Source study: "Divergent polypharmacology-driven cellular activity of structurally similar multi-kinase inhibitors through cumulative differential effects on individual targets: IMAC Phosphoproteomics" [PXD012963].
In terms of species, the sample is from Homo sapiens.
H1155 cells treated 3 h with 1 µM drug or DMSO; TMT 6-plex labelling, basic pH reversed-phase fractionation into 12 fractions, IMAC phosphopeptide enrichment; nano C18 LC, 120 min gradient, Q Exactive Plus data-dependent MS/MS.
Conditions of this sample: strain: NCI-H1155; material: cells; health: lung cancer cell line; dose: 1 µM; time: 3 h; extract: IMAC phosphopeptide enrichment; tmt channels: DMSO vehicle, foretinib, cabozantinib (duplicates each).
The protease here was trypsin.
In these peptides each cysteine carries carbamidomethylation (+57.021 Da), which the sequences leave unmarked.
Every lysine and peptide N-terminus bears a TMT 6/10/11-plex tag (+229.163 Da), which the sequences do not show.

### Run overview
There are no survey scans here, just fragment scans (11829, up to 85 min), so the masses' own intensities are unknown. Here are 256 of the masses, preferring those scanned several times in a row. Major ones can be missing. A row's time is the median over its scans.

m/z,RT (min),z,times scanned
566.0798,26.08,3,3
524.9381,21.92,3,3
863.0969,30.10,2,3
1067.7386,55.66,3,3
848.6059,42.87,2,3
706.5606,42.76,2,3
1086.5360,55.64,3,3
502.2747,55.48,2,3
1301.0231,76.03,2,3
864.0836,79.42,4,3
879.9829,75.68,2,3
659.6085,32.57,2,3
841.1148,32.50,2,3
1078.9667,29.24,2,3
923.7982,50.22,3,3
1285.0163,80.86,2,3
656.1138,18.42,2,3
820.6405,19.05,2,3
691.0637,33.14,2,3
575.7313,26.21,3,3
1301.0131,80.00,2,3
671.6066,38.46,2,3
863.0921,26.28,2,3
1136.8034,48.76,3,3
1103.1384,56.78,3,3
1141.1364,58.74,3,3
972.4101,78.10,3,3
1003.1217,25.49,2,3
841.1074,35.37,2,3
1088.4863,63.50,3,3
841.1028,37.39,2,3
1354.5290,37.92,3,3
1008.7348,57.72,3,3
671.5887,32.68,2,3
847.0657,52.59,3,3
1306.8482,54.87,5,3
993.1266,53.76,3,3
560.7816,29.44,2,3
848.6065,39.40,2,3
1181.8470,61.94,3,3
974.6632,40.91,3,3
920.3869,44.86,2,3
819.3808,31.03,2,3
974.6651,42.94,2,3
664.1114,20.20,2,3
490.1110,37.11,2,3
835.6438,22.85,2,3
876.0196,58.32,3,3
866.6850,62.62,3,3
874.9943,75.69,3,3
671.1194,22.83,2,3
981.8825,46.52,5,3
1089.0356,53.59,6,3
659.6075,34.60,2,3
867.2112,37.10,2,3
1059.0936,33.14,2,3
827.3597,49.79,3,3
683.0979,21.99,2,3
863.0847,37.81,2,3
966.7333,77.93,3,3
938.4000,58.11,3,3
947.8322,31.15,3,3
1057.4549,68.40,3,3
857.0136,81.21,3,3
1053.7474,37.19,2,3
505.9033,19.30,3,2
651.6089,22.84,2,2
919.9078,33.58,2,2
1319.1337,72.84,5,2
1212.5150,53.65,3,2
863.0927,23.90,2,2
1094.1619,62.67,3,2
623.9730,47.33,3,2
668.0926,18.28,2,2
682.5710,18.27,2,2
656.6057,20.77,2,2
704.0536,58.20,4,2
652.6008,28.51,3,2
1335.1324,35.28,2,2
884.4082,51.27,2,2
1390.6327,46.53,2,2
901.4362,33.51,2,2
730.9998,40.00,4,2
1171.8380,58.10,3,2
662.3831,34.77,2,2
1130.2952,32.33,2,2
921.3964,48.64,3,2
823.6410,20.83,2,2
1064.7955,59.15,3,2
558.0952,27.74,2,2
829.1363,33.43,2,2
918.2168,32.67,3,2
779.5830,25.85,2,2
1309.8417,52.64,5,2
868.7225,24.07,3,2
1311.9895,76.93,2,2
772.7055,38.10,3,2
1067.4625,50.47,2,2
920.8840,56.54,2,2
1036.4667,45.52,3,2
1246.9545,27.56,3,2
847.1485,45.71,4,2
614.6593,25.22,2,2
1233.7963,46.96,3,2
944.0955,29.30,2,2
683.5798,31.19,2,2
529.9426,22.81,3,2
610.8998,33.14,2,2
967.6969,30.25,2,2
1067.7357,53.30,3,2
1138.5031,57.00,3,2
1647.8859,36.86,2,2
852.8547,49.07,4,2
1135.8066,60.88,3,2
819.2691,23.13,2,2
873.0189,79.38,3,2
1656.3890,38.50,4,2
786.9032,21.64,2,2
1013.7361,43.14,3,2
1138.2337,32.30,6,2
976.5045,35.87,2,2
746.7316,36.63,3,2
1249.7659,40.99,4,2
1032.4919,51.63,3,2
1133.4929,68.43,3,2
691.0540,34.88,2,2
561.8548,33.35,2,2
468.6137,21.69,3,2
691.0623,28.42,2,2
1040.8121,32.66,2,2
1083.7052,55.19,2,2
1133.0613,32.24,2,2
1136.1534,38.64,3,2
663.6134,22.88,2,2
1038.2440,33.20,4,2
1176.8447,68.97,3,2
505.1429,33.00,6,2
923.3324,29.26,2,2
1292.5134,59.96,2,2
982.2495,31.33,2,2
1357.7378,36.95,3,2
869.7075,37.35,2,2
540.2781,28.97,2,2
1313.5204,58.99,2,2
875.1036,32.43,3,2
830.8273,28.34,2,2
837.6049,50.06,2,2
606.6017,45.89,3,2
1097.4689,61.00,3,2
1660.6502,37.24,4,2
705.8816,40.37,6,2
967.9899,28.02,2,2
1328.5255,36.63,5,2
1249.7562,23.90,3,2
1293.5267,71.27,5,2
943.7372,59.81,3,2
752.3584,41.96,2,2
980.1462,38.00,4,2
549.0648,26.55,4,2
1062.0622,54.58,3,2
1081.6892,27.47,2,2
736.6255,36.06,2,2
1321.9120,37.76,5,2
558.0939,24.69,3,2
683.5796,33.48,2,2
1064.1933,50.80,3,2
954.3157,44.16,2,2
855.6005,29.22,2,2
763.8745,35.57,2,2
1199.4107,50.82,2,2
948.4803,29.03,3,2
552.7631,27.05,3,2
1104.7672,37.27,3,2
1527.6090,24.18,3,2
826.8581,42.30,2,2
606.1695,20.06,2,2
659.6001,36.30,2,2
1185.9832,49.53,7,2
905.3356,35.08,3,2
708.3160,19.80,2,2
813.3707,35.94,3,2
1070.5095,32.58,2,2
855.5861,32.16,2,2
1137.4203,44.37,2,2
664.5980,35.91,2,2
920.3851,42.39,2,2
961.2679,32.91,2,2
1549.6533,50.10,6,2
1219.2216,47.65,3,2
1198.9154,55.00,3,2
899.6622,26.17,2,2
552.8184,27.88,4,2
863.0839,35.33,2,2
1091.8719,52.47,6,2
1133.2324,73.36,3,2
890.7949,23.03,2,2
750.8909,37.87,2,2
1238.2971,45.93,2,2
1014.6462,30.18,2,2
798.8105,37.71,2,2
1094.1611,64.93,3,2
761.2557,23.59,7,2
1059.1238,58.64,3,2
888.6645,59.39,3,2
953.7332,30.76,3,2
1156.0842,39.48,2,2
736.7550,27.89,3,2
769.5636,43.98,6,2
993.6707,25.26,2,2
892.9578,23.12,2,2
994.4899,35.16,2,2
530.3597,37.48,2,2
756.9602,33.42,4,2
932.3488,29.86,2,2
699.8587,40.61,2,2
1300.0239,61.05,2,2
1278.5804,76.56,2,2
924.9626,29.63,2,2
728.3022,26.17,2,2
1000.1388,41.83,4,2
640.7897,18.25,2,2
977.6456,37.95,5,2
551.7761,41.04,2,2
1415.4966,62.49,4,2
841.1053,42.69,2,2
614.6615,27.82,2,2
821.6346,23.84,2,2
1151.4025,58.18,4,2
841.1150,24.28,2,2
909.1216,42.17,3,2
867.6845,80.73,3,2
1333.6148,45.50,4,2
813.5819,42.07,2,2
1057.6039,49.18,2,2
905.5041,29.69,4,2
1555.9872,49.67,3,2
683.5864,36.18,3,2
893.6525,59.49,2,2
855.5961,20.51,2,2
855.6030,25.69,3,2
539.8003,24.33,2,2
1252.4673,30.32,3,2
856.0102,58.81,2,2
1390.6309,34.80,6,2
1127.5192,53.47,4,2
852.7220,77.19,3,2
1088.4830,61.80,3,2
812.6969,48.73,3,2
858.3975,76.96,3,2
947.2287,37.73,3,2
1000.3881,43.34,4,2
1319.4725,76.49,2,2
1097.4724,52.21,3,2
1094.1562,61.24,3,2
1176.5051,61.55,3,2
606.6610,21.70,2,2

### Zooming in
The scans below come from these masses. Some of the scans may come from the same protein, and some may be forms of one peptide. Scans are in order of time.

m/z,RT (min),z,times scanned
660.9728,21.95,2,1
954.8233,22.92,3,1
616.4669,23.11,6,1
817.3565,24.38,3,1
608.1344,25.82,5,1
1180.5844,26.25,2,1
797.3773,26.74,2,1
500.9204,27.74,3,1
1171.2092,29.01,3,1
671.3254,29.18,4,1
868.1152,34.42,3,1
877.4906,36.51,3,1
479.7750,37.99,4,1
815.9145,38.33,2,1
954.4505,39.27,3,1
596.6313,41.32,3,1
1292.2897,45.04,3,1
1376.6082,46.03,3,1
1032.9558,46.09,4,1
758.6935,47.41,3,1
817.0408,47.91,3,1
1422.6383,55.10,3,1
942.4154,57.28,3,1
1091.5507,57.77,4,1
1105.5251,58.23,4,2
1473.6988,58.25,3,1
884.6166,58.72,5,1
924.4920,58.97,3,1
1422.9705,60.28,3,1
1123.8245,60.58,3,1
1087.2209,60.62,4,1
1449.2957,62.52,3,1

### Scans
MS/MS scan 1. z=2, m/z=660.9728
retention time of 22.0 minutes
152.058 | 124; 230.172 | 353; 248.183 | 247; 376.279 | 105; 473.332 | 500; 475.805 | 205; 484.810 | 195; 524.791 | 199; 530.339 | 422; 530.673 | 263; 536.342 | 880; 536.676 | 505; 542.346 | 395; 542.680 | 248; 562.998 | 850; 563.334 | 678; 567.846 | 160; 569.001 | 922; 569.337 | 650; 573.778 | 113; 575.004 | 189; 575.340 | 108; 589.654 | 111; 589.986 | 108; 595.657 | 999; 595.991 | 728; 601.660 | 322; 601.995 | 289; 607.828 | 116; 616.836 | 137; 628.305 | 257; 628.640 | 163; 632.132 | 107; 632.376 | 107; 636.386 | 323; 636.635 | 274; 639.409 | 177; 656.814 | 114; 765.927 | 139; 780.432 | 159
Top candidate: no peptide assigned

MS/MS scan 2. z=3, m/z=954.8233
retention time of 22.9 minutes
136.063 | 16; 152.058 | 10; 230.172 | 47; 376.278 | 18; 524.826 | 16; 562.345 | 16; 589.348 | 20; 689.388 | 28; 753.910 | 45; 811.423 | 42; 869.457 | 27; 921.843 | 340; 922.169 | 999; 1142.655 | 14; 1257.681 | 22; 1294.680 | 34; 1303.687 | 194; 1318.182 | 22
Top candidate: EKEIS[Phospho]DDEAEEEKGEK selected as M+1
Est. probability: 0.90
Not ruled out: n/a
Fragment annotation:
- intact tag, 230.17
- y1, 376.28
- y5(2+), 524.83
- y3, 562.35
- y6(2+), 589.35
- y8(2+), 689.39
- y9(2+), 753.91
- y10(2+), 811.42
- b6-H3PO4, 1142.66
- b7-H3PO4, 1257.68

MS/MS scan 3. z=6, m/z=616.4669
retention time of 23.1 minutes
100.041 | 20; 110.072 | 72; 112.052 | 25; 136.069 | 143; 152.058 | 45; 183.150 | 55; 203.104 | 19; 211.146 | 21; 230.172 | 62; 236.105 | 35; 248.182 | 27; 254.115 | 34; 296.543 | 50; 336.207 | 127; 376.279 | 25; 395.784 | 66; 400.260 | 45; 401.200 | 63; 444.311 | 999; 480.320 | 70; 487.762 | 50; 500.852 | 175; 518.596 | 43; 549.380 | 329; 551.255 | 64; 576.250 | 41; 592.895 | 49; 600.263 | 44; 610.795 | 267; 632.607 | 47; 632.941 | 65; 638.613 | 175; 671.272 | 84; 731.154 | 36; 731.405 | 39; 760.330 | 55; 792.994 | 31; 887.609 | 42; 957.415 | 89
Top candidate: GRLDSSEMDHS[Phospho]ENEDYTM[Oxidation]SSPLPGKK
Est. probability: 0.65
Not ruled out: GRLDSSEMDHSENEDYTM[Oxidation]SS[Phospho]PLPGKK [0.10]; GRLDSSEMDHSENEDYTM[Oxidation]S[Phospho]SPLPGKK [0.05]; something unlisted [0.20]
Fragment annotation (best match):
- imm. H, 110.07
- int(PL-CO), 183.15
- int(PL), 211.15
- intact tag, 230.17
- y4(3+), 296.54
- b4(2+), 336.21
- y1, 376.28
- y3(2+), 395.78
- y4(2+), 444.31
- b7(2+), 487.76
- y5(2+), 500.85
- y6(2+), 549.38
- y7(2+), 592.90
- b9(2+), 610.80
- b15(3+), 671.27
- y4, 887.61
- b15-H3PO4(2+), 957.42

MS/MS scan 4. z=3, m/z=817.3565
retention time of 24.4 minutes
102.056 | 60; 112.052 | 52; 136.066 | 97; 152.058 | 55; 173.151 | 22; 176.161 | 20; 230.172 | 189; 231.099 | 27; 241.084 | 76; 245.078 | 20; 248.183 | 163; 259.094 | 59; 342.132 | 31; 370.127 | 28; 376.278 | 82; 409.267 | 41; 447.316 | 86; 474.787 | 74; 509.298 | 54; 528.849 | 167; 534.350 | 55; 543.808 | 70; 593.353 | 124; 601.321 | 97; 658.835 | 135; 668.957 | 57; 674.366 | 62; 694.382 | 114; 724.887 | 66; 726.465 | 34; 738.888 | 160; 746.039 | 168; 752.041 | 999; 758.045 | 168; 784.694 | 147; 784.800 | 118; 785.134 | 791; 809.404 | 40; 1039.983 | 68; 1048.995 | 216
Top candidate: EKTMS[Phospho]S[Phospho]DDEDCSAK
Est. probability: 0.90
Not ruled out: n/a
Fragment annotation:
- imm. E, 102.06
- intact tag, 230.17
- y1, 376.28
- b3(2+), 409.27
- y2, 447.32
- b4(2+), 474.79
- b5-H3PO4(2+), 509.30
- y3, 534.35
- y4, 694.38
- precursor-H3PO4(3+), 784.69
- y5, 809.40

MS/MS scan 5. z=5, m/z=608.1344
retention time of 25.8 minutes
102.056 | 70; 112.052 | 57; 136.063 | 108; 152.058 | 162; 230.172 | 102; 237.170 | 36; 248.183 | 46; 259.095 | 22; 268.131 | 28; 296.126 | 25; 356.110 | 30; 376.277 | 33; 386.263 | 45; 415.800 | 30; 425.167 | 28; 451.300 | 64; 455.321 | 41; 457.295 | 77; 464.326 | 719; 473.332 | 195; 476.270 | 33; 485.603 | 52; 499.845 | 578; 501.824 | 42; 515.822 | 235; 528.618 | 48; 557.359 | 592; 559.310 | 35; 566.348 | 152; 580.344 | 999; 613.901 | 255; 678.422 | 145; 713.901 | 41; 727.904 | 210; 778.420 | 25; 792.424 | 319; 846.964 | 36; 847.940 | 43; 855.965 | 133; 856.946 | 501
Top candidate: VTKNEEPS[Phospho]EEEIDAPKPK
Est. probability: 0.99
Not ruled out: n/a
Fragment annotation:
- imm. E, 102.06
- intact tag, 230.17
- y2(2+), 237.17
- int(EE), 259.10
- y1, 376.28
- y3(2+), 415.80
- b4(2+), 451.30
- y2-H2O, 455.32
- y4(2+), 464.33
- y2, 473.33
- y5(2+), 499.85
- b5(2+), 515.82
- y6(2+), 557.36
- b6(2+), 580.34
- y7(2+), 613.90
- y8(2+), 678.42
- b9-H3PO4(2+), 727.90
- b10-H3PO4(2+), 792.42
- b11-H3PO4(2+), 856.95

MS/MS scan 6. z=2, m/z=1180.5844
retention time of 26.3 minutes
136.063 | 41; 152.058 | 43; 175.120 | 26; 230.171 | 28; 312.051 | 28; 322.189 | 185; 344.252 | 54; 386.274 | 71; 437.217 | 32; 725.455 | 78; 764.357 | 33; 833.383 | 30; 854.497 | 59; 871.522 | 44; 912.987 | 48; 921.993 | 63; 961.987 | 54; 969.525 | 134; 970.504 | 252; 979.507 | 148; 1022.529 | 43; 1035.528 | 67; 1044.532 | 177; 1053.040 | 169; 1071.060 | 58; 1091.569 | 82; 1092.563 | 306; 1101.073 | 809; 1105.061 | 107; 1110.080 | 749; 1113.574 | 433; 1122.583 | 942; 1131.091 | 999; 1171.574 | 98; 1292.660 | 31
Top candidate: RPLEEDFRRS[Phospho]PTEDFR selected as M+1
Est. probability: 0.98
Not ruled out: n/a
Fragment annotation:
- y1, 175.12
- intact tag, 230.17
- y2, 322.19
- b1, 386.27
- y3, 437.22
- b4, 725.46
- y6, 764.36
- y7-H3PO4, 833.38
- b5, 854.50
- b13-H3PO4(2+), 912.99
- b6, 969.53
- b14-H3PO4(2+), 970.50
- precursor-H3PO4(2+), 1131.09
- precursor-NH3(2+), 1171.57
- y10-H3PO4, 1292.66

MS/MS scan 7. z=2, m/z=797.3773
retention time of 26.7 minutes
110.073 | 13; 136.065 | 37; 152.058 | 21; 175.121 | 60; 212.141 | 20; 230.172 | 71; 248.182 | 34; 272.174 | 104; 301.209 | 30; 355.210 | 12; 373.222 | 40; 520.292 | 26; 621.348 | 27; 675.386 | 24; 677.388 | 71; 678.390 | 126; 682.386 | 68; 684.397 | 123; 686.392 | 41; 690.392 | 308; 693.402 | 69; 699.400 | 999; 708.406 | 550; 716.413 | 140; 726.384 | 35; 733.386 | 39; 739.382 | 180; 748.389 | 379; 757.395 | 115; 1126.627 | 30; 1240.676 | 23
Top candidate: AS[Phospho]SRS[Phospho]PVFTPR
Est. probability: 0.55
Not ruled out: ASS[Phospho]RS[Phospho]PVFTPR [0.40]; AS[Phospho]S[Phospho]RSPVFTPR [0.05]
Fragment annotation (best match):
- y1, 175.12
- intact tag, 230.17
- y2, 272.17
- b1, 301.21
- y3-H2O, 355.21
- y3, 373.22
- y4, 520.29
- y6, 716.41
- precursor-H3PO4(2+), 748.39

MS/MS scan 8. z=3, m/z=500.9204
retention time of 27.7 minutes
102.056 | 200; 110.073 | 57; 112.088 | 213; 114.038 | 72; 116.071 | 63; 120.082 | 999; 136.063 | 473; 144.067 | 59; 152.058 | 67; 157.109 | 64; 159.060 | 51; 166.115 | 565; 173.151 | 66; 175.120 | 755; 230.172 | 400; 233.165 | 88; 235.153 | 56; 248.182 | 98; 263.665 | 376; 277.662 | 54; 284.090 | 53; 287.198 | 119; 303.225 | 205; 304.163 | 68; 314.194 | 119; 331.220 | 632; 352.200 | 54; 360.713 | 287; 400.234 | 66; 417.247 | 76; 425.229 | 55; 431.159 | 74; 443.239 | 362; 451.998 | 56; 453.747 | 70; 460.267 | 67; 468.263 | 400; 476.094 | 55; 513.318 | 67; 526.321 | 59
Top candidate: T[Phospho]PSGEFLERR
Est. probability: 0.85
Not ruled out: TPS[Phospho]GEFLERR [0.15]
Fragment annotation (best match):
- imm. E, 102.06
- imm. R-NH3, 112.09
- imm. F, 120.08
- y1-H2O, 157.11
- y2(2+), 166.12
- y1, 175.12
- intact tag, 230.17
- y2-NH3, 314.19
- y2, 331.22
- y5-NH3(2+), 352.20
- y5(2+), 360.71
- y3-NH3, 443.24
- y7(2+), 453.75
- y3, 460.27
- precursor-H3PO4(3+), 468.26

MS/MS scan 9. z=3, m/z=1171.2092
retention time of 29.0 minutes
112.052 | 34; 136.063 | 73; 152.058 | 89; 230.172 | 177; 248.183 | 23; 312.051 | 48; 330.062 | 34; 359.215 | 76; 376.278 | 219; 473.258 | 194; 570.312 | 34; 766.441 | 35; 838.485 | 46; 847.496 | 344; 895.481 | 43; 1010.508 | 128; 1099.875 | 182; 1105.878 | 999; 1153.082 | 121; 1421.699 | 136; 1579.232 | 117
Top candidate: ENPPVEDS[Phospho]S[Phospho]DEDDKRNQGNLYDK
Est. probability: 0.75
Not ruled out: ENPPVEDSS[Phospho]DEDDKRNQGNLY[Phospho]DK [0.05]; ENPPVEDS[Phospho]SDEDDKRNQGNLY[Phospho]DK [0.05]
Fragment annotation (best match):
- intact tag, 230.17
- b1, 359.22
- y1, 376.28
- b2, 473.26
- b3, 570.31
- b5, 766.44
- y10-H2O(2+), 838.49
- y10(2+), 847.50
- b6, 895.48
- b7, 1010.51

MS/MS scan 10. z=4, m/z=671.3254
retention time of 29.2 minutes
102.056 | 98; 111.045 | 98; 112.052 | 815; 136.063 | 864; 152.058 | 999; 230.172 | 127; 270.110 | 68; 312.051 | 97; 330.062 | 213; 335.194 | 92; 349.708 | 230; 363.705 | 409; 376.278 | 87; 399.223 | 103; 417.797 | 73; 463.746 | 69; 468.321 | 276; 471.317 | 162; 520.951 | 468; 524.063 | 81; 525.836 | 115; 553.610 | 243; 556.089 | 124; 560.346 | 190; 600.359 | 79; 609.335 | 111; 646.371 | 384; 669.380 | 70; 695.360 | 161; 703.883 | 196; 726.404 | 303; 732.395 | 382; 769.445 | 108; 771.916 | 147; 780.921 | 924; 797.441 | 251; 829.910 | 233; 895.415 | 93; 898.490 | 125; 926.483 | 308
Top candidate: AGLES[Phospho]GAEPGDGDS[Phospho]DTTKK
Est. probability: 0.98
Not ruled out: n/a
Fragment annotation:
- imm. E, 102.06
- intact tag, 230.17
- int(PGD), 270.11
- y1, 376.28
- y3(2+), 417.80
- y4(2+), 468.32
- b3, 471.32
- y5(2+), 525.84
- y11(3+), 553.61
- y6-H3PO4(2+), 560.35
- b4, 600.36
- y6(2+), 609.34
- y8-H3PO4(2+), 646.37
- b5-H3PO4, 669.38
- y8(2+), 695.36
- y9-H3PO4(2+), 703.88
- b6-H3PO4, 726.40
- y10-H3PO4(2+), 732.40
- y11-H3PO4(2+), 780.92
- b7-H3PO4, 797.44
- y11(2+), 829.91
- b7, 895.42
- b8-H3PO4, 926.48

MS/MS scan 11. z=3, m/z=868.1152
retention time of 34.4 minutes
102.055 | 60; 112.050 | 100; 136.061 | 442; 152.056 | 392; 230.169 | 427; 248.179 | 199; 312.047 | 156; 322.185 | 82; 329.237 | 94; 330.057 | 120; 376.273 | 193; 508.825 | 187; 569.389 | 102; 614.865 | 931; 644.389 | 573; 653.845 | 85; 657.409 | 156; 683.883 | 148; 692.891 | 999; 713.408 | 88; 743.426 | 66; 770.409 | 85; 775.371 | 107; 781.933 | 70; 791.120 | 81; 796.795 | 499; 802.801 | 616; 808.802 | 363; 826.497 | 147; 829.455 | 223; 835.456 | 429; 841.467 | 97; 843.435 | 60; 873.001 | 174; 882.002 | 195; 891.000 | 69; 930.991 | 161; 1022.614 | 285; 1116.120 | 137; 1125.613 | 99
Top candidate: VGVSSKPDSS[Phospho]PVLS[Phospho]PGNK
Est. probability: 0.80
Not ruled out: VGVSSKPDS[Phospho]SPVLS[Phospho]PGNK [0.10]
Fragment annotation (best match):
- intact tag, 230.17
- b1, 329.24
- y1, 376.27
- b6(2+), 508.83
- b8(2+), 614.87
- y4, 644.39
- b10-H3PO4(2+), 692.89
- y5-H3PO4, 713.41
- y6-H3PO4, 826.50
- precursor-H3PO4(3+), 835.46
- b14-H3PO4(2+), 930.99
- y8-H3PO4, 1022.61

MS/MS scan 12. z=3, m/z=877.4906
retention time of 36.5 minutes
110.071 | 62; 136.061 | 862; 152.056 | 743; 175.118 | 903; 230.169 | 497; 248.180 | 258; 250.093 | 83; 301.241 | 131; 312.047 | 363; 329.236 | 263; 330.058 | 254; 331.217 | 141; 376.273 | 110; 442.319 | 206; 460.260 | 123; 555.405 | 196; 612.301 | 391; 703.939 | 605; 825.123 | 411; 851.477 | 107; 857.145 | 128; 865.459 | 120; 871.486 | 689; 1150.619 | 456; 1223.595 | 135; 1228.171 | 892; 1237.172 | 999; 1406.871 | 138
Top candidate: VILHLKEDQTEYLEERR selected as M+1
Est. probability: 0.99
Not ruled out: n/a
Fragment annotation:
- imm. H, 110.07
- y1, 175.12
- intact tag, 230.17
- a1, 301.24
- b1, 329.24
- y2, 331.22
- b2, 442.32
- y3, 460.26
- b3, 555.41
- y9(2+), 612.30
- b8(2+), 703.94
- precursor-NH3(3+), 871.49
- y9, 1223.60
- b16(2+), 1228.17
- b8, 1406.87

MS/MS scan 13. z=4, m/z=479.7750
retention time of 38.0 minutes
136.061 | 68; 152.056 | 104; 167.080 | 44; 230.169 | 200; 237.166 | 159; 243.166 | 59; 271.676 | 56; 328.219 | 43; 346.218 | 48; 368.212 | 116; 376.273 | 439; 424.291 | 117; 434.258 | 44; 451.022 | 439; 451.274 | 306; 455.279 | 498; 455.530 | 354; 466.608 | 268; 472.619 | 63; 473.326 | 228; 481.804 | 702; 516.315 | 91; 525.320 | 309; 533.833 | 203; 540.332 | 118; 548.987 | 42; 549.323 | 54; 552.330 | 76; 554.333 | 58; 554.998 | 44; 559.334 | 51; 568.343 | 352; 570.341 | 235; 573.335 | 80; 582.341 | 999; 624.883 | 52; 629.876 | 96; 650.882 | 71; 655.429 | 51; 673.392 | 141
Top candidate: FKIDSNIS[Phospho]PK
Est. probability: 0.99
Not ruled out: n/a
Fragment annotation:
- intact tag, 230.17
- y2(2+), 237.17
- y3-H3PO4(2+), 271.68
- y4-H3PO4(2+), 328.22
- y1, 376.27
- b3(2+), 424.29
- precursor-H3PO4(4+), 455.28
- precursor-H3PO4(4+) M+1, 455.53
- y2, 473.33
- b4(2+), 481.80
- b5-H2O(2+), 516.32
- b5(2+), 525.32
- b6-H2O(2+), 573.34
- b6(2+), 582.34
- b7-H2O(2+), 629.88
- y4-H3PO4, 655.43
- b8-H3PO4(2+), 673.39

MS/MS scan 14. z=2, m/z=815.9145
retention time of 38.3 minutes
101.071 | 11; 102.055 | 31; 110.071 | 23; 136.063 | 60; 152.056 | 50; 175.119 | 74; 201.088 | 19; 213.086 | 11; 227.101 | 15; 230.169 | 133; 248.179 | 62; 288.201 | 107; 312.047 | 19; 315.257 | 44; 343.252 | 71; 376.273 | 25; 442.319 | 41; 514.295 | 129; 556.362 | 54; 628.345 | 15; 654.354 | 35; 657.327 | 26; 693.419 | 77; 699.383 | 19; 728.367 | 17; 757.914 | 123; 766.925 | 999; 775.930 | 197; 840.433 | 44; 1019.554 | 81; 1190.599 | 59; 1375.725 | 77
Top candidate: IVNHWAS[Phospho]PELR
Est. probability: 0.99
Not ruled out: n/a
Fragment annotation:
- imm. E, 102.06
- imm. H, 110.07
- y1, 175.12
- int(PE), 227.10
- intact tag, 230.17
- y2, 288.20
- a1, 315.26
- b1, 343.25
- b2, 442.32
- y4, 514.30
- b3, 556.36
- y6-H3PO4, 654.35
- b4, 693.42
- precursor-H3PO4(2+), 766.93
- y7-H3PO4, 840.43
- b7-H3PO4, 1019.55
- y10-H3PO4, 1190.60

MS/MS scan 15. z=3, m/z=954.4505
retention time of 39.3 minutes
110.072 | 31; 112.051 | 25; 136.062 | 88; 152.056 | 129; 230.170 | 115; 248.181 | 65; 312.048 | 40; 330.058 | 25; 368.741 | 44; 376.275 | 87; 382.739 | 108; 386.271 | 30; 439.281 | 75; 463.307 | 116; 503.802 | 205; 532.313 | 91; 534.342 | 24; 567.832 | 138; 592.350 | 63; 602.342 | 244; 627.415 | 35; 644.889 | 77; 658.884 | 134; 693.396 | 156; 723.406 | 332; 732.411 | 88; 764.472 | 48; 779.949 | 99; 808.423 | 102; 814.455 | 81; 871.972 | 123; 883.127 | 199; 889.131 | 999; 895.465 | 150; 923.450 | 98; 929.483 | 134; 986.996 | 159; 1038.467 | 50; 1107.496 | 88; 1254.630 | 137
Top candidate: RQLHLEGAS[Phospho]LELS[Phospho]DDDTESK
Est. probability: 0.99
Not ruled out: n/a
Fragment annotation:
- imm. H, 110.07
- intact tag, 230.17
- y1, 376.28
- b4(2+), 382.74
- b1, 386.27
- b5(2+), 439.28
- y2, 463.31
- b6(2+), 503.80
- b7(2+), 532.31
- b8(2+), 567.83
- y3, 592.35
- b9-H3PO4(2+), 602.34
- b3, 627.42
- b10-H3PO4(2+), 658.88
- y4, 693.40
- b11-H3PO4(2+), 723.41
- b4, 764.47
- b12-H3PO4(2+), 779.95
- y5, 808.42
- y6, 923.45
- y7, 1038.47
- y8-H3PO4, 1107.50

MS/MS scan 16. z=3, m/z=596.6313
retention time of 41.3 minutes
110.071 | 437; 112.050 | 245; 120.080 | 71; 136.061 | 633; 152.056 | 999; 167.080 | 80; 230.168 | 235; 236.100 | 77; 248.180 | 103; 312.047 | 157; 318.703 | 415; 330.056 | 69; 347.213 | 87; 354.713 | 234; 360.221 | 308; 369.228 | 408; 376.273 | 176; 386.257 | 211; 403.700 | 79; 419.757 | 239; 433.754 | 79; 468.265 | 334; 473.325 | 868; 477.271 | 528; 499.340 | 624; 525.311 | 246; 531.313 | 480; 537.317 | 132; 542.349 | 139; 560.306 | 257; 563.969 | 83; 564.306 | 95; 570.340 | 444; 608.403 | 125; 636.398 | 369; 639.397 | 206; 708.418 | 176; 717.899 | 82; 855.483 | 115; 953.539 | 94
Top candidate: GVLHTFS[Phospho]PS[Phospho]PK
Est. probability: 0.65
Not ruled out: GVLHT[Phospho]FSPS[Phospho]PK [0.35]
Fragment annotation (best match):
- imm. H, 110.07
- imm. F, 120.08
- intact tag, 230.17
- b4(2+), 318.70
- b5-H2O(2+), 360.22
- b5(2+), 369.23
- y1, 376.27
- b2, 386.26
- y5-H3PO4(2+), 403.70
- b6-H2O(2+), 433.75
- y2, 473.33
- b7-H3PO4(2+), 477.27
- b3, 499.34
- y3-H3PO4, 542.35
- precursor-H3PO4(3+), 563.97
- precursor-H3PO4(3+) M+1, 564.31
- a4, 608.40
- b4, 636.40
- y4-H3PO4, 639.40
- b7-H3PO4, 953.54

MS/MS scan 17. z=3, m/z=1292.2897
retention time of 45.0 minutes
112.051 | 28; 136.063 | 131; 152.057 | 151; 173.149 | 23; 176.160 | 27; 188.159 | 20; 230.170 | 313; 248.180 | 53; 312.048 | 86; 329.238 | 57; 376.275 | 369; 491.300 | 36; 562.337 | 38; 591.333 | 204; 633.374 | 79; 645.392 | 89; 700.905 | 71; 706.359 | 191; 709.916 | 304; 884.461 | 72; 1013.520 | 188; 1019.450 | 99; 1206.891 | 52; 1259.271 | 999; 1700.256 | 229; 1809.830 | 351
Top candidate: VFDDES[Phospho]DEKEDEEYADEKGLEAADK selected as M+2
Est. probability: 0.85
Not ruled out: something unlisted [0.15]
Fragment annotation:
- intact tag, 230.17
- b1, 329.24
- y1, 376.28
- y2, 491.30
- y3, 562.34
- b3, 591.33
- y4, 633.37
- y8(2+), 645.39
- y9-H2O(2+), 700.91
- b4, 706.36
- y9(2+), 709.92
- y14(2+), 1013.52
- b7-H3PO4, 1019.45

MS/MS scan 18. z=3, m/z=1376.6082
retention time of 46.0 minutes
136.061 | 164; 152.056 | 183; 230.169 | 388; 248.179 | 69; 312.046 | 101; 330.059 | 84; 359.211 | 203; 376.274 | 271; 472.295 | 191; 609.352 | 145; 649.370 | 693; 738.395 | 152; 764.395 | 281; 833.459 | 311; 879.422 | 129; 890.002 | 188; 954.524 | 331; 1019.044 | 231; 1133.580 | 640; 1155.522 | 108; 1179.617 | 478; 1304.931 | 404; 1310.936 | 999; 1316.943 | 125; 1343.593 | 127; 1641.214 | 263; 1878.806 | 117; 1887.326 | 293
Top candidate: ELHENVLDKELEENDS[Phospho]ENS[Phospho]EFEDDGSEK selected as M+1
Est. probability: 0.75
Not ruled out: ELHENVLDKELEENDS[Phospho]EN[Deamidated]S[Phospho]EFEDDGSEK [0.25]
Fragment annotation (best match):
- intact tag, 230.17
- b1, 359.21
- y1, 376.27
- b2, 472.30
- b3, 609.35
- y4, 649.37
- b4, 738.40
- y5, 764.40
- b10(2+), 833.46
- y6, 879.42
- b11(2+), 890.00
- b12(2+), 954.52
- b13(2+), 1019.04
- b15(2+), 1133.58
- y8, 1155.52
- b8, 1179.62

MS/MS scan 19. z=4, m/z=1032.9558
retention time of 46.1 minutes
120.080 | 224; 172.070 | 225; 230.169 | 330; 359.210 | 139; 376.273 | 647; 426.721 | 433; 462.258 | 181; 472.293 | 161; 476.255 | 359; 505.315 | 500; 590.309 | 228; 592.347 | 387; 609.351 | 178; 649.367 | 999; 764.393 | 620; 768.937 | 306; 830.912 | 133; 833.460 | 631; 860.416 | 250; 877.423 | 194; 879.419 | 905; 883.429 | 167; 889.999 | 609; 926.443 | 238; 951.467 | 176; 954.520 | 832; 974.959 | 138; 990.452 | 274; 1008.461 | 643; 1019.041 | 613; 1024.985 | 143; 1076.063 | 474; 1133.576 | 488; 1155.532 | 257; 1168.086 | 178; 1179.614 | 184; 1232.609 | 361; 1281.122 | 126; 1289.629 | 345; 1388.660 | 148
Top candidate: ELHENVLDKELEENDS[Phospho]ENS[Phospho]EFEDDGSEK selected as M+2
Est. probability: 0.80
Not ruled out: ELHENVLDKELEENDS[Phospho]EN[Deamidated]S[Phospho]EFEDDGSEK selected as M+1 [0.15]
Fragment annotation (best match):
- imm. F, 120.08
- intact tag, 230.17
- b1, 359.21
- y1, 376.27
- b5(2+), 426.72
- b2, 472.29
- b6(2+), 476.26
- y2, 505.32
- b8(2+), 590.31
- y3, 592.35
- b3, 609.35
- y4, 649.37
- y5, 764.39
- b9(2+), 768.94
- b10(2+), 833.46
- y6, 879.42
- b11(2+), 890.00
- b12(2+), 954.52
- y7-H2O, 990.45
- y7, 1008.46
- b13(2+), 1019.04
- b14(2+), 1076.06
- b15(2+), 1133.58
- y8, 1155.53
- b16-H3PO4(2+), 1168.09
- b8, 1179.61
- b17-H3PO4(2+), 1232.61
- b18-H3PO4(2+), 1289.63

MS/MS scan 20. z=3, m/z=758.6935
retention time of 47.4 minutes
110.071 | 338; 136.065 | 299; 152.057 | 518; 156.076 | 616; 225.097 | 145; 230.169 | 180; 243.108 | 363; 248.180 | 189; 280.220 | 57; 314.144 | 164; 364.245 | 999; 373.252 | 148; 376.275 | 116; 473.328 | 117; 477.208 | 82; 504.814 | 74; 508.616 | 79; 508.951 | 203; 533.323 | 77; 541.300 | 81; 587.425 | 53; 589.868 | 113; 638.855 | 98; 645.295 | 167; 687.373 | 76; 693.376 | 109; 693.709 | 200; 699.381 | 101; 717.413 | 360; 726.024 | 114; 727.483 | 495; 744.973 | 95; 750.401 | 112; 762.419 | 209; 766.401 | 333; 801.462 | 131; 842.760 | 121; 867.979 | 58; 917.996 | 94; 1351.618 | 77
Top candidate: KAS[Phospho]PPSGLWS[Phospho]PAYASH
Est. probability: 0.98
Not ruled out: n/a
Fragment annotation:
- imm. H, 110.07
- y1, 156.08
- y2-H2O, 225.10
- intact tag, 230.17
- y2, 243.11
- y3, 314.14
- b3-H3PO4(2+), 364.25
- y4, 477.21
- b6-H3PO4(2+), 504.81
- b7-H3PO4(2+), 533.32
- b1, 587.43
- b8-H3PO4(2+), 589.87
- b8(2+), 638.86
- y6, 645.30
- b3-H3PO4, 727.48
- b10-H3PO4(2+), 766.40

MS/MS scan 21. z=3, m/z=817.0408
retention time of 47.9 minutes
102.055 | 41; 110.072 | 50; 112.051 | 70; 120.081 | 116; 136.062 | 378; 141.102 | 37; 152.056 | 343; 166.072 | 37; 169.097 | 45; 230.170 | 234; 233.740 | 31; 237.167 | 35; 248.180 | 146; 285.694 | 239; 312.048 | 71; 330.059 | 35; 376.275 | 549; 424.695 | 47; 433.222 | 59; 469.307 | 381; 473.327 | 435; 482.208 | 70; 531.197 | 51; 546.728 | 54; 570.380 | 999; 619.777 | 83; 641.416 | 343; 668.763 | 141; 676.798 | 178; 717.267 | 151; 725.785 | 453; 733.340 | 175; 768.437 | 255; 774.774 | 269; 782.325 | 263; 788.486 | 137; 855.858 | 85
Top candidate: RT[Phospho]PS[Phospho]DDEEDNLFAPPK
Est. probability: 0.99
Not ruled out: n/a
Fragment annotation:
- imm. E, 102.06
- imm. F, 120.08
- int(AP-CO), 141.10
- int(AP), 169.10
- intact tag, 230.17
- y2(2+), 237.17
- y3(2+), 285.69
- y1, 376.28
- b5-H3PO4(2+), 424.70
- b2-H3PO4, 469.31
- y2, 473.33
- b6-H3PO4(2+), 482.21
- b6(2+), 531.20
- b7-H3PO4(2+), 546.73
- y3, 570.38
- y4, 641.42
- b9-H3PO4(2+), 668.76
- b10-H3PO4(2+), 725.79
- b10(2+), 774.77
- b11-H3PO4(2+), 782.33
- y5, 788.49
- b12-H3PO4(2+), 855.86

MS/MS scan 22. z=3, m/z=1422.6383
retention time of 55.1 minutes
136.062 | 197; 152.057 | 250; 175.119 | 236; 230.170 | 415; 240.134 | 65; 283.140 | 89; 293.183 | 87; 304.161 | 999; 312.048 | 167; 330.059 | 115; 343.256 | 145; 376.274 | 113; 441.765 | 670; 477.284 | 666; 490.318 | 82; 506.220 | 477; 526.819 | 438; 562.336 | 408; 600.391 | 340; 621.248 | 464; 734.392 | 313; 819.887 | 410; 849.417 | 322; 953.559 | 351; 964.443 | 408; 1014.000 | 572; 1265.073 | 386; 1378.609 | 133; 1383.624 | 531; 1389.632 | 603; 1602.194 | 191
Top candidate: LFEDDDSNEKLFDEEEDS[Phospho]SEKLFDDSDER selected as M+1
Est. probability: 0.50
Not ruled out: LFEDDDSNEKLFDEEEDSS[Phospho]EKLFDDSDER selected as M+1 [0.40]
Fragment annotation (best match):
- y1, 175.12
- intact tag, 230.17
- y2, 304.16
- b1, 343.26
- b2, 490.32
- y4, 506.22
- int(EKL), 600.39
- y5, 621.25
- b4, 734.39
- y12-H3PO4(2+), 819.89
- b5, 849.42
- b6, 964.44
- b13(2+), 1014.00
- b17(2+), 1265.07
- precursor-H3PO4(3+), 1389.63

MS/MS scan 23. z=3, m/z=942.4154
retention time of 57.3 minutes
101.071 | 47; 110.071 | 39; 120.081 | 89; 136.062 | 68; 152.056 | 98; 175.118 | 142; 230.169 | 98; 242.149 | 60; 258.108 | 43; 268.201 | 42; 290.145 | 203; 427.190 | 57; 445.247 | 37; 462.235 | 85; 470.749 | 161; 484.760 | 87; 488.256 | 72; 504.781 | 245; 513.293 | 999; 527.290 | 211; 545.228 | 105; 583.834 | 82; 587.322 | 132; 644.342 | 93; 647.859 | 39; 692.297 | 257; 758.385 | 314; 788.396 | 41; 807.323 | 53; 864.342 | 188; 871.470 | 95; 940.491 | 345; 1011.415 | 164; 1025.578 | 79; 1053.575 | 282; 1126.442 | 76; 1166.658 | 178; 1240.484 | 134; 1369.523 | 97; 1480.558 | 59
Top candidate: EEVGNIS[Phospho]ILQENDFGDFGM[Oxidation]DDR
Est. probability: 0.90
Not ruled out: n/a
Fragment annotation:
- imm. Q, 101.07
- imm. F, 120.08
- y1, 175.12
- intact tag, 230.17
- y2, 290.15
- b2, 488.26
- y5-CH4SO, 545.23
- b3, 587.32
- b4, 644.34
- y6-CH4SO, 692.30
- b5, 758.39
- y7-CH4SO, 807.32
- y8-CH4SO, 864.34
- b6, 871.47
- b7-H3PO4, 940.49
- y9-CH4SO, 1011.42
- b8-H3PO4, 1053.58
- y10-CH4SO, 1126.44
- b9-H3PO4, 1166.66
- y11-CH4SO, 1240.48
- y12-CH4SO, 1369.52

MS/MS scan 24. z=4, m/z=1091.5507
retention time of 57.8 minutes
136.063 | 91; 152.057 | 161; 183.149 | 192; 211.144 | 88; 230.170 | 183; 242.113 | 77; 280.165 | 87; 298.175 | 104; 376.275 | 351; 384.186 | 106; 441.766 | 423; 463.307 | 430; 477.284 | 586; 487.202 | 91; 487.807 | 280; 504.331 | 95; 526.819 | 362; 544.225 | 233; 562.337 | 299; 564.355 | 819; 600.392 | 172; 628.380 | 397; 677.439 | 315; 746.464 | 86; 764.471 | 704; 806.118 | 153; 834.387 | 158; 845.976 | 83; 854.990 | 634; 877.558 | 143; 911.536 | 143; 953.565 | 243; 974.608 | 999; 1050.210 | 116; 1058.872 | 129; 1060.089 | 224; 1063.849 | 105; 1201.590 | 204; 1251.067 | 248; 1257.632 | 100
Top candidate: SREPQAKPQLDLS[Phospho]IDS[Phospho]LDLSCEEGTPLSITSK selected as M+1
Est. probability: 0.30
Not ruled out: SREPQAKPQLDLS[Phospho]IDSLDLS[Phospho]CEEGTPLSITSK selected as M+1 [0.20]; SREPQAKPQLDLS[Phospho]IDSLDLSCEEGT[Phospho]PLSITSK selected as M+1 [0.15]; SREPQAKPQLDLSIDS[Phospho]LDLS[Phospho]CEEGTPLSITSK selected as M+1 [0.10]; something unlisted [0.25]
Fragment annotation (best match):
- int(PL-CO), 183.15
- int(PL), 211.14
- intact tag, 230.17
- int(PLS-H2O), 280.17
- int(PLS), 298.18
- y1, 376.28
- y2, 463.31
- y7(2+), 487.81
- y3, 564.36
- b7(2+), 628.38
- y4, 677.44
- y5-H2O, 746.46
- y5, 764.47
- b11(2+), 854.99
- y6, 877.56
- b12(2+), 911.54
- y7, 974.61

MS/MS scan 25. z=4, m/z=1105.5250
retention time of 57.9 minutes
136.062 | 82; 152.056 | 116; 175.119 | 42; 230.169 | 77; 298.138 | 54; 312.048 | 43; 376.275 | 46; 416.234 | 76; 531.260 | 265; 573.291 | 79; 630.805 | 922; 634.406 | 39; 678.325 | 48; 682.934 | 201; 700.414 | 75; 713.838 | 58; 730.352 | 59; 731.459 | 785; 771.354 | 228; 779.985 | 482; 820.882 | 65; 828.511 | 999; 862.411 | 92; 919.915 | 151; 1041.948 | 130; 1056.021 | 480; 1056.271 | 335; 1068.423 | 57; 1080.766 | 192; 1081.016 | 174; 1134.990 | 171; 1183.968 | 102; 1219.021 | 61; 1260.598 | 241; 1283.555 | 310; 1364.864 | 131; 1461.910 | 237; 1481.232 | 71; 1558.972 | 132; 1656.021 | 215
Top candidate: ADDFPVRDDPS[Phospho]DVT[Phospho]DEDEGPAEPPPPPKLPLPAFR selected as M+2
Est. probability: 0.90
Not ruled out: n/a
Fragment annotation:
- y1, 175.12
- intact tag, 230.17
- int(PAE), 298.14
- b2, 416.23
- b3, 531.26
- b8(2+), 573.29
- b9(2+), 630.81
- y9(2+), 634.41
- b4, 678.33
- y10(2+), 682.93
- y6, 700.41
- b11-H3PO4(2+), 713.84
- y11(2+), 731.46
- b12-H3PO4(2+), 771.35
- y12(2+), 779.99
- b13-H3PO4(2+), 820.88
- y13(2+), 828.51
- b19-H3PO4(2+), 1183.97
- b9, 1260.60
- y10, 1364.86
- y11, 1461.91
- y12, 1558.97
- y13, 1656.02

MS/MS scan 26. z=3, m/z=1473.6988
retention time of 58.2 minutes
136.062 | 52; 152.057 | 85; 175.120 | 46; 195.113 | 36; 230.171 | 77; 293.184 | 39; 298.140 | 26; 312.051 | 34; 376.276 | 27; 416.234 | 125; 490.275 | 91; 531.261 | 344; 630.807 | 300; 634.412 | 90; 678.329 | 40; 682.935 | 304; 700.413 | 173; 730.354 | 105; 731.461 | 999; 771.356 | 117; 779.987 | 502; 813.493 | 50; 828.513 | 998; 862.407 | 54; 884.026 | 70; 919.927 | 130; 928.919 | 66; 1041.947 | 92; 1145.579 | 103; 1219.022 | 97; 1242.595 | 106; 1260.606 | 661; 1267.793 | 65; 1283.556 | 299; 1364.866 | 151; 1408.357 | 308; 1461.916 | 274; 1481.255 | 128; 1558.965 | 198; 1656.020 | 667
Top candidate: ADDFPVRDDPS[Phospho]DVT[Phospho]DEDEGPAEPPPPPKLPLPAFR selected as M+2
Est. probability: 0.90
Not ruled out: n/a
Fragment annotation:
- y1, 175.12
- int(PP), 195.11
- intact tag, 230.17
- int(PAE), 298.14
- b2, 416.23
- y4, 490.28
- b3, 531.26
- b9(2+), 630.81
- y9(2+), 634.41
- b4, 678.33
- y10(2+), 682.94
- y6, 700.41
- y11(2+), 731.46
- b12-H3PO4(2+), 771.36
- y12(2+), 779.99
- y7, 813.49
- y13(2+), 828.51
- y14-H2O(2+), 884.03
- b8, 1145.58
- b9-H2O, 1242.60
- b9, 1260.61
- y10, 1364.87
- y11, 1461.92
- y12, 1558.97
- y13, 1656.02

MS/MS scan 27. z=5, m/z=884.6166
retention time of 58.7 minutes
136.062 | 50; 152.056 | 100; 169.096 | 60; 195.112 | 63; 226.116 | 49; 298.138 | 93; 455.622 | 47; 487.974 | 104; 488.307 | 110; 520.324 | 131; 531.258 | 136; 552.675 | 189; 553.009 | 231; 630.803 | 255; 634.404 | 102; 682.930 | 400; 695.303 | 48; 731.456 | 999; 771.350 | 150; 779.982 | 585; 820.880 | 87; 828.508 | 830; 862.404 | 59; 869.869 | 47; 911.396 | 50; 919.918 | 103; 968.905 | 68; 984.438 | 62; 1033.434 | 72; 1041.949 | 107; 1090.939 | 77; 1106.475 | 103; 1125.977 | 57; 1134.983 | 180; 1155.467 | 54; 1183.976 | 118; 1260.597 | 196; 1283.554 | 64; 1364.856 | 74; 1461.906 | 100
Top candidate: ADDFPVRDDPS[Phospho]DVT[Phospho]DEDEGPAEPPPPPKLPLPAFR selected as M+2
Est. probability: 0.90
Not ruled out: n/a
Fragment annotation:
- int(PA), 169.10
- int(PP), 195.11
- int(GPA), 226.12
- int(PAE), 298.14
- y10(3+), 455.62
- y11(3+), 487.97
- y11(3+) M+1, 488.31
- y12(3+), 520.32
- b3, 531.26
- y13(3+), 552.68
- y13(3+) M+1, 553.01
- b9(2+), 630.80
- y9(2+), 634.40
- y10(2+), 682.93
- y11(2+), 731.46
- b12-H3PO4(2+), 771.35
- y12(2+), 779.98
- b13-H3PO4(2+), 820.88
- y13(2+), 828.51
- b13(2+), 869.87
- b14-H3PO4(2+), 911.40
- b15-H3PO4(2+), 968.91
- b16-H3PO4(2+), 1033.43
- b17-H3PO4(2+), 1090.94
- b18-H3PO4(2+), 1155.47
- b19-H3PO4(2+), 1183.98
- b9, 1260.60
- y10, 1364.86
- y11, 1461.91

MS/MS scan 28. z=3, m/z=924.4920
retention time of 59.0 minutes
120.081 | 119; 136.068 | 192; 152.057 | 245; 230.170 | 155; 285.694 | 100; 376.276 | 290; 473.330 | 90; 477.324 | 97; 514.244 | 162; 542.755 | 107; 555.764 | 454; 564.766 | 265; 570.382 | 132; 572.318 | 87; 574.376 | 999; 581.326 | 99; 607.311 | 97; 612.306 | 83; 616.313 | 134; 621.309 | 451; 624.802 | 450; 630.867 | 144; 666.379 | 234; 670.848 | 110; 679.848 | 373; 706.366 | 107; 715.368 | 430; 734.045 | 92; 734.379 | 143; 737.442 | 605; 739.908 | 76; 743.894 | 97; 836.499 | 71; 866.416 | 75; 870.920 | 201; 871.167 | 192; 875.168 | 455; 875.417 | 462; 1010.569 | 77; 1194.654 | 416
Top candidate: RYSDLTT[Phospho]LVAFPSSSVYPTK selected as M+1
Est. probability: 0.50
Not ruled out: RYSDLT[Phospho]TLVAFPSSSVYPTK selected as M+1 [0.35]; RYS[Phospho]DLTTLVAFPSSSVYPTK selected as M+1 [0.10]
Fragment annotation (best match):
- imm. F, 120.08
- intact tag, 230.17
- y1, 376.28
- y2, 477.32
- b7-H2O(2+), 564.77
- y3, 574.38
- b8-H3PO4(2+), 581.33
- b8-H2O(2+), 621.31
- b9-H3PO4(2+), 630.87
- b10-H3PO4(2+), 666.38
- b9-H2O(2+), 670.85
- b9(2+), 679.85
- b10-H2O(2+), 706.37
- b10(2+), 715.37
- y4, 737.44
- b11-H3PO4(2+), 739.91
- y5, 836.50
- y7, 1010.57
- y9, 1194.65

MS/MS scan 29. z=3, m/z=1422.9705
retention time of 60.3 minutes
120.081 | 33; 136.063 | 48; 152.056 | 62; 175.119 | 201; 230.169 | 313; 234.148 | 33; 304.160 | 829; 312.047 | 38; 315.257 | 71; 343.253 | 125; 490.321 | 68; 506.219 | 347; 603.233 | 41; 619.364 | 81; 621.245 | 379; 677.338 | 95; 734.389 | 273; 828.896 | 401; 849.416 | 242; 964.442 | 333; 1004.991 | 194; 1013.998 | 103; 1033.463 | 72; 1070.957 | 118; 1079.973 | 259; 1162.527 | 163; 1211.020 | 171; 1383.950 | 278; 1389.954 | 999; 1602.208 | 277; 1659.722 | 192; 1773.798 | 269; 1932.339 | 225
Top candidate: LFEDDDS[Phospho]NEKLFDEEEDSSEKLFDDSDER selected as M+2
Est. probability: 0.85
Not ruled out: LFEDDDS[Phospho]N[Deamidated]EKLFDEEEDSSEKLFDDSDER selected as M+1 [0.05]
Fragment annotation (best match):
- imm. F, 120.08
- y1, 175.12
- intact tag, 230.17
- y2, 304.16
- a1, 315.26
- b1, 343.25
- b2, 490.32
- y4, 506.22
- y5-H2O, 603.23
- b3, 619.36
- y5, 621.25
- y9(2+), 677.34
- b4, 734.39
- y12(2+), 828.90
- b5, 849.42
- b6, 964.44
- b13-H3PO4(2+), 1004.99
- b7-H3PO4, 1033.46
- y16(2+), 1079.97
- y18(2+), 1211.02

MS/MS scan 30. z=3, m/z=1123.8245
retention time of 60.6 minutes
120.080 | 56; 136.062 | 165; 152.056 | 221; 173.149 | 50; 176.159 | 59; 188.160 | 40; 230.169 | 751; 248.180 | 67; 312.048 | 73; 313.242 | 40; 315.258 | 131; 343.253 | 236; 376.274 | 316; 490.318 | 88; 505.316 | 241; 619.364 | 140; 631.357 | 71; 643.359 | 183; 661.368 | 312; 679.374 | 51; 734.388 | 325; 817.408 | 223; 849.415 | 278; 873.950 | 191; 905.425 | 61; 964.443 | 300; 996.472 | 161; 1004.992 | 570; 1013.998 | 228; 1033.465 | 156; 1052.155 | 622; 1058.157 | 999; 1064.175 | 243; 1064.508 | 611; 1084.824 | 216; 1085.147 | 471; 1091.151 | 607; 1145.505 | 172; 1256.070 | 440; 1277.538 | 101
Top candidate: LFEDDDS[Phospho]NEKLFDEEEDSS[Phospho]EK selected as M+2
Est. probability: 0.75
Not ruled out: LFEDDDS[Phospho]NEKLFDEEEDS[Phospho]SEK selected as M+2 [0.25]
Fragment annotation (best match):
- imm. F, 120.08
- intact tag, 230.17
- a1, 315.26
- b1, 343.25
- y1, 376.27
- b2, 490.32
- y2, 505.32
- b3, 619.36
- y4-H3PO4, 661.37
- b4, 734.39
- b10-H3PO4(2+), 817.41
- b5, 849.42
- b11-H3PO4(2+), 873.95
- b6, 964.44
- b12(2+), 996.47
- b13-H3PO4(2+), 1004.99
- b7-H3PO4, 1033.47
- b17-H3PO4(2+), 1256.07

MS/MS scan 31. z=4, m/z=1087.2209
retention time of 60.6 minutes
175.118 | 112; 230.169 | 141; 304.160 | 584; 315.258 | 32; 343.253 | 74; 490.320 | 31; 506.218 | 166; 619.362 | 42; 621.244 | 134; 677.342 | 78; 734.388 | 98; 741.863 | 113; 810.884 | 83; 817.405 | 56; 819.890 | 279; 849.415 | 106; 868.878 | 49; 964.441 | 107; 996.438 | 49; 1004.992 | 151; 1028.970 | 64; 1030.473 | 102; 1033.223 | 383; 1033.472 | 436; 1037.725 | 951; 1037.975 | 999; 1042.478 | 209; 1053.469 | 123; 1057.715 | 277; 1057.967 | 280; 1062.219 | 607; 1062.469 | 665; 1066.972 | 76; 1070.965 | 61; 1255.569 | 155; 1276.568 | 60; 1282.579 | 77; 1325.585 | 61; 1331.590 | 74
Top candidate: LFEDDDS[Phospho]NEKLFDEEEDSS[Phospho]EKLFDDSDER selected as M+1
Est. probability: 0.55
Not ruled out: LFEDDDS[Phospho]NEKLFDEEEDS[Phospho]SEKLFDDSDER selected as M+1 [0.45]
Fragment annotation (best match):
- y1, 175.12
- intact tag, 230.17
- y2, 304.16
- a1, 315.26
- b1, 343.25
- b2, 490.32
- y4, 506.22
- b3, 619.36
- y5, 621.24
- y9(2+), 677.34
- b4, 734.39
- y10(2+), 741.86
- b10-H3PO4(2+), 817.41
- y12-H3PO4(2+), 819.89
- b5, 849.42
- y12(2+), 868.88
- b6, 964.44
- b13-H3PO4(2+), 1004.99
- precursor-H3PO4(4+), 1062.47
- y16-H3PO4(2+), 1070.97

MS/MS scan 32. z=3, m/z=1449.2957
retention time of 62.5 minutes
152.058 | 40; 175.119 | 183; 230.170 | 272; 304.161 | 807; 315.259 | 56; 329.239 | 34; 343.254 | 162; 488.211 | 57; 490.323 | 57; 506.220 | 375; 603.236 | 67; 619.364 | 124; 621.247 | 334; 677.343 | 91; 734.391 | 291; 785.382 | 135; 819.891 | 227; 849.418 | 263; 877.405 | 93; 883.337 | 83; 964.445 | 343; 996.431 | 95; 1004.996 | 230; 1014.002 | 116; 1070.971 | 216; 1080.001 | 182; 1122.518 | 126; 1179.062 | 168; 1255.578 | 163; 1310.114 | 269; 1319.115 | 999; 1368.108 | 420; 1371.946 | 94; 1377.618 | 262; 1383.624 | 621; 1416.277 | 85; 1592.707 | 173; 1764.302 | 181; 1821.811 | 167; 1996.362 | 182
Top candidate: LFEDDDS[Phospho]NEKLFDEEEDS[Phospho]SEKLFDDSDER selected as M+1
Est. probability: 0.75
Not ruled out: LFEDDDS[Phospho]NEKLFDEEEDSS[Phospho]EKLFDDSDER selected as M+1 [0.20]
Fragment annotation (best match):
- y1, 175.12
- intact tag, 230.17
- y2, 304.16
- a1, 315.26
- b1, 343.25
- y4-H2O, 488.21
- b2, 490.32
- y4, 506.22
- y5-H2O, 603.24
- b3, 619.36
- y5, 621.25
- y9(2+), 677.34
- b4, 734.39
- y11(2+), 785.38
- y12-H3PO4(2+), 819.89
- b5, 849.42
- y13-H3PO4(2+), 877.41
- y7, 883.34
- b6, 964.45
- y8, 996.43
- b13-H3PO4(2+), 1005.00
- y16-H3PO4(2+), 1070.97

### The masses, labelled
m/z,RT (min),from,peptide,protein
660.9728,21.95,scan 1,unknown,-
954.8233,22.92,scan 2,EKEIS[Phospho]DDEAEEEKGEK selected as M+1,HSP90AB1
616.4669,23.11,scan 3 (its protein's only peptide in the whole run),GRLDSSEMDHS[Phospho]ENEDYTM[Oxidation]SSPLPGKK (site uncertain),PDS5B (rests on one peptide)
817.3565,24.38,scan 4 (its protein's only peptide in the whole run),EKTMS[Phospho]S[Phospho]DDEDCSAK,INTS10 (rests on one peptide)
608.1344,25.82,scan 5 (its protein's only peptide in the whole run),VTKNEEPS[Phospho]EEEIDAPKPK,DDX21 (rests on one peptide)
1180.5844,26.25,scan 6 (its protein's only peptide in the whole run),RPLEEDFRRS[Phospho]PTEDFR selected as M+1,RBM12B (rests on one peptide)
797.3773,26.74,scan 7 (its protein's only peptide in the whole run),AS[Phospho]SRS[Phospho]PVFTPR (site uncertain),VAV2 (rests on one peptide)
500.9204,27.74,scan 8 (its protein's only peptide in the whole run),T[Phospho]PSGEFLERR (site uncertain),FAF1 (rests on one peptide)
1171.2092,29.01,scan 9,ENPPVEDS[Phospho]S[Phospho]DEDDKRNQGNLYDK (site uncertain),STT3B
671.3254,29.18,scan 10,AGLES[Phospho]GAEPGDGDS[Phospho]DTTKK,DKC1
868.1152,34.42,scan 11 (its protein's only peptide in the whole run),VGVSSKPDSS[Phospho]PVLS[Phospho]PGNK (site uncertain),MINK1 (rests on one peptide)
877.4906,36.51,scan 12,VILHLKEDQTEYLEERR selected as M+1,HSP90AB1 (or a close relative)
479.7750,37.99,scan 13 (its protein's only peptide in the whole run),FKIDSNIS[Phospho]PK,ESF1 (rests on one peptide)
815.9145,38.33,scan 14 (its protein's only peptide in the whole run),IVNHWAS[Phospho]PELR,SEC16A (rests on one peptide)
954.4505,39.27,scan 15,RQLHLEGAS[Phospho]LELS[Phospho]DDDTESK,MYH10
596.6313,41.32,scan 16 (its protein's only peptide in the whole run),GVLHTFS[Phospho]PS[Phospho]PK (site uncertain),GATAD2A (rests on one peptide)
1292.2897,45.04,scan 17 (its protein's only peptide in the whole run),VFDDES[Phospho]DEKEDEEYADEKGLEAADK selected as M+2,HTATSF1 (rests on one peptide)
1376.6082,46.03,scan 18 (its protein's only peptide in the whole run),ELHENVLDKELEENDS[Phospho]ENS[Phospho]EFEDDGSEK selected as M+1 (uncertain),HTATSF1 (rests on one peptide)
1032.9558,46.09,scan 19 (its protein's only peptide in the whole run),ELHENVLDKELEENDS[Phospho]ENS[Phospho]EFEDDGSEK selected as M+2 (uncertain),HTATSF1 (rests on one peptide)
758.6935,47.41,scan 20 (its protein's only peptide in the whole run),KAS[Phospho]PPSGLWS[Phospho]PAYASH,NUP210 (rests on one peptide)
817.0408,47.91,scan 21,RT[Phospho]PS[Phospho]DDEEDNLFAPPK,WASHC2A (or a close relative)
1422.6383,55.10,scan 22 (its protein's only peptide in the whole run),LFEDDDSNEKLFDEEEDS[Phospho]SEKLFDDSDER selected as M+1 (site uncertain),HTATSF1 (rests on one peptide)
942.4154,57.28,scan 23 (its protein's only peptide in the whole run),EEVGNIS[Phospho]ILQENDFGDFGM[Oxidation]DDR,RAD21 (rests on one peptide)
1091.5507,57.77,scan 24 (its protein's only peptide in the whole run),SREPQAKPQLDLS[Phospho]IDS[Phospho]LDLSCEEGTPLSITSK selected as M+1 (only a guess),"NUMA1, if the peptide is right (rests on one peptide)"
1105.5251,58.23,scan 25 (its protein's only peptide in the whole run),ADDFPVRDDPS[Phospho]DVT[Phospho]DEDEGPAEPPPPPKLPLPAFR selected as M+2,RABL6 (rests on one peptide)
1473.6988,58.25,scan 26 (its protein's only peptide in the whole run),ADDFPVRDDPS[Phospho]DVT[Phospho]DEDEGPAEPPPPPKLPLPAFR selected as M+2,RABL6 (rests on one peptide)
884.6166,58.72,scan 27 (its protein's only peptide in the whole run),ADDFPVRDDPS[Phospho]DVT[Phospho]DEDEGPAEPPPPPKLPLPAFR selected as M+2,RABL6 (rests on one peptide)
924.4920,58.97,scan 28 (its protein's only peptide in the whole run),RYSDLTT[Phospho]LVAFPSSSVYPTK selected as M+1 (site uncertain),MCM3 (rests on one peptide)
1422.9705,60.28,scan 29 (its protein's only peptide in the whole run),LFEDDDS[Phospho]NEKLFDEEEDSSEKLFDDSDER selected as M+2,HTATSF1 (rests on one peptide)
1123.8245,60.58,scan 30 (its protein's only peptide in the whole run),LFEDDDS[Phospho]NEKLFDEEEDSS[Phospho]EK selected as M+2 (site uncertain),HTATSF1 (rests on one peptide)
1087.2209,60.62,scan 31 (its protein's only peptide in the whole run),LFEDDDS[Phospho]NEKLFDEEEDSS[Phospho]EKLFDDSDER selected as M+1 (site uncertain),HTATSF1 (rests on one peptide)
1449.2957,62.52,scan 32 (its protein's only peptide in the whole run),LFEDDDS[Phospho]NEKLFDEEEDS[Phospho]SEKLFDDSDER selected as M+1 (site uncertain),HTATSF1 (rests on one peptide)

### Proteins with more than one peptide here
- Scans 2 and 12: 2 peptides of Heat shock protein HSP 90-beta (HSP90AB1, P08238). These scans cover residues 181-197 and 222-237 of its 724 residues. 1 of the peptides could also come from a close relative.
- Scans 17, 18, 19, 22, 29, 30, 31 and 32: 4 peptides of 17S U2 SnRNP complex component HTATSF1 (HTATSF1, O43719). These scans cover residues 582-609, 637-661 and 696-724 of its 755 residues.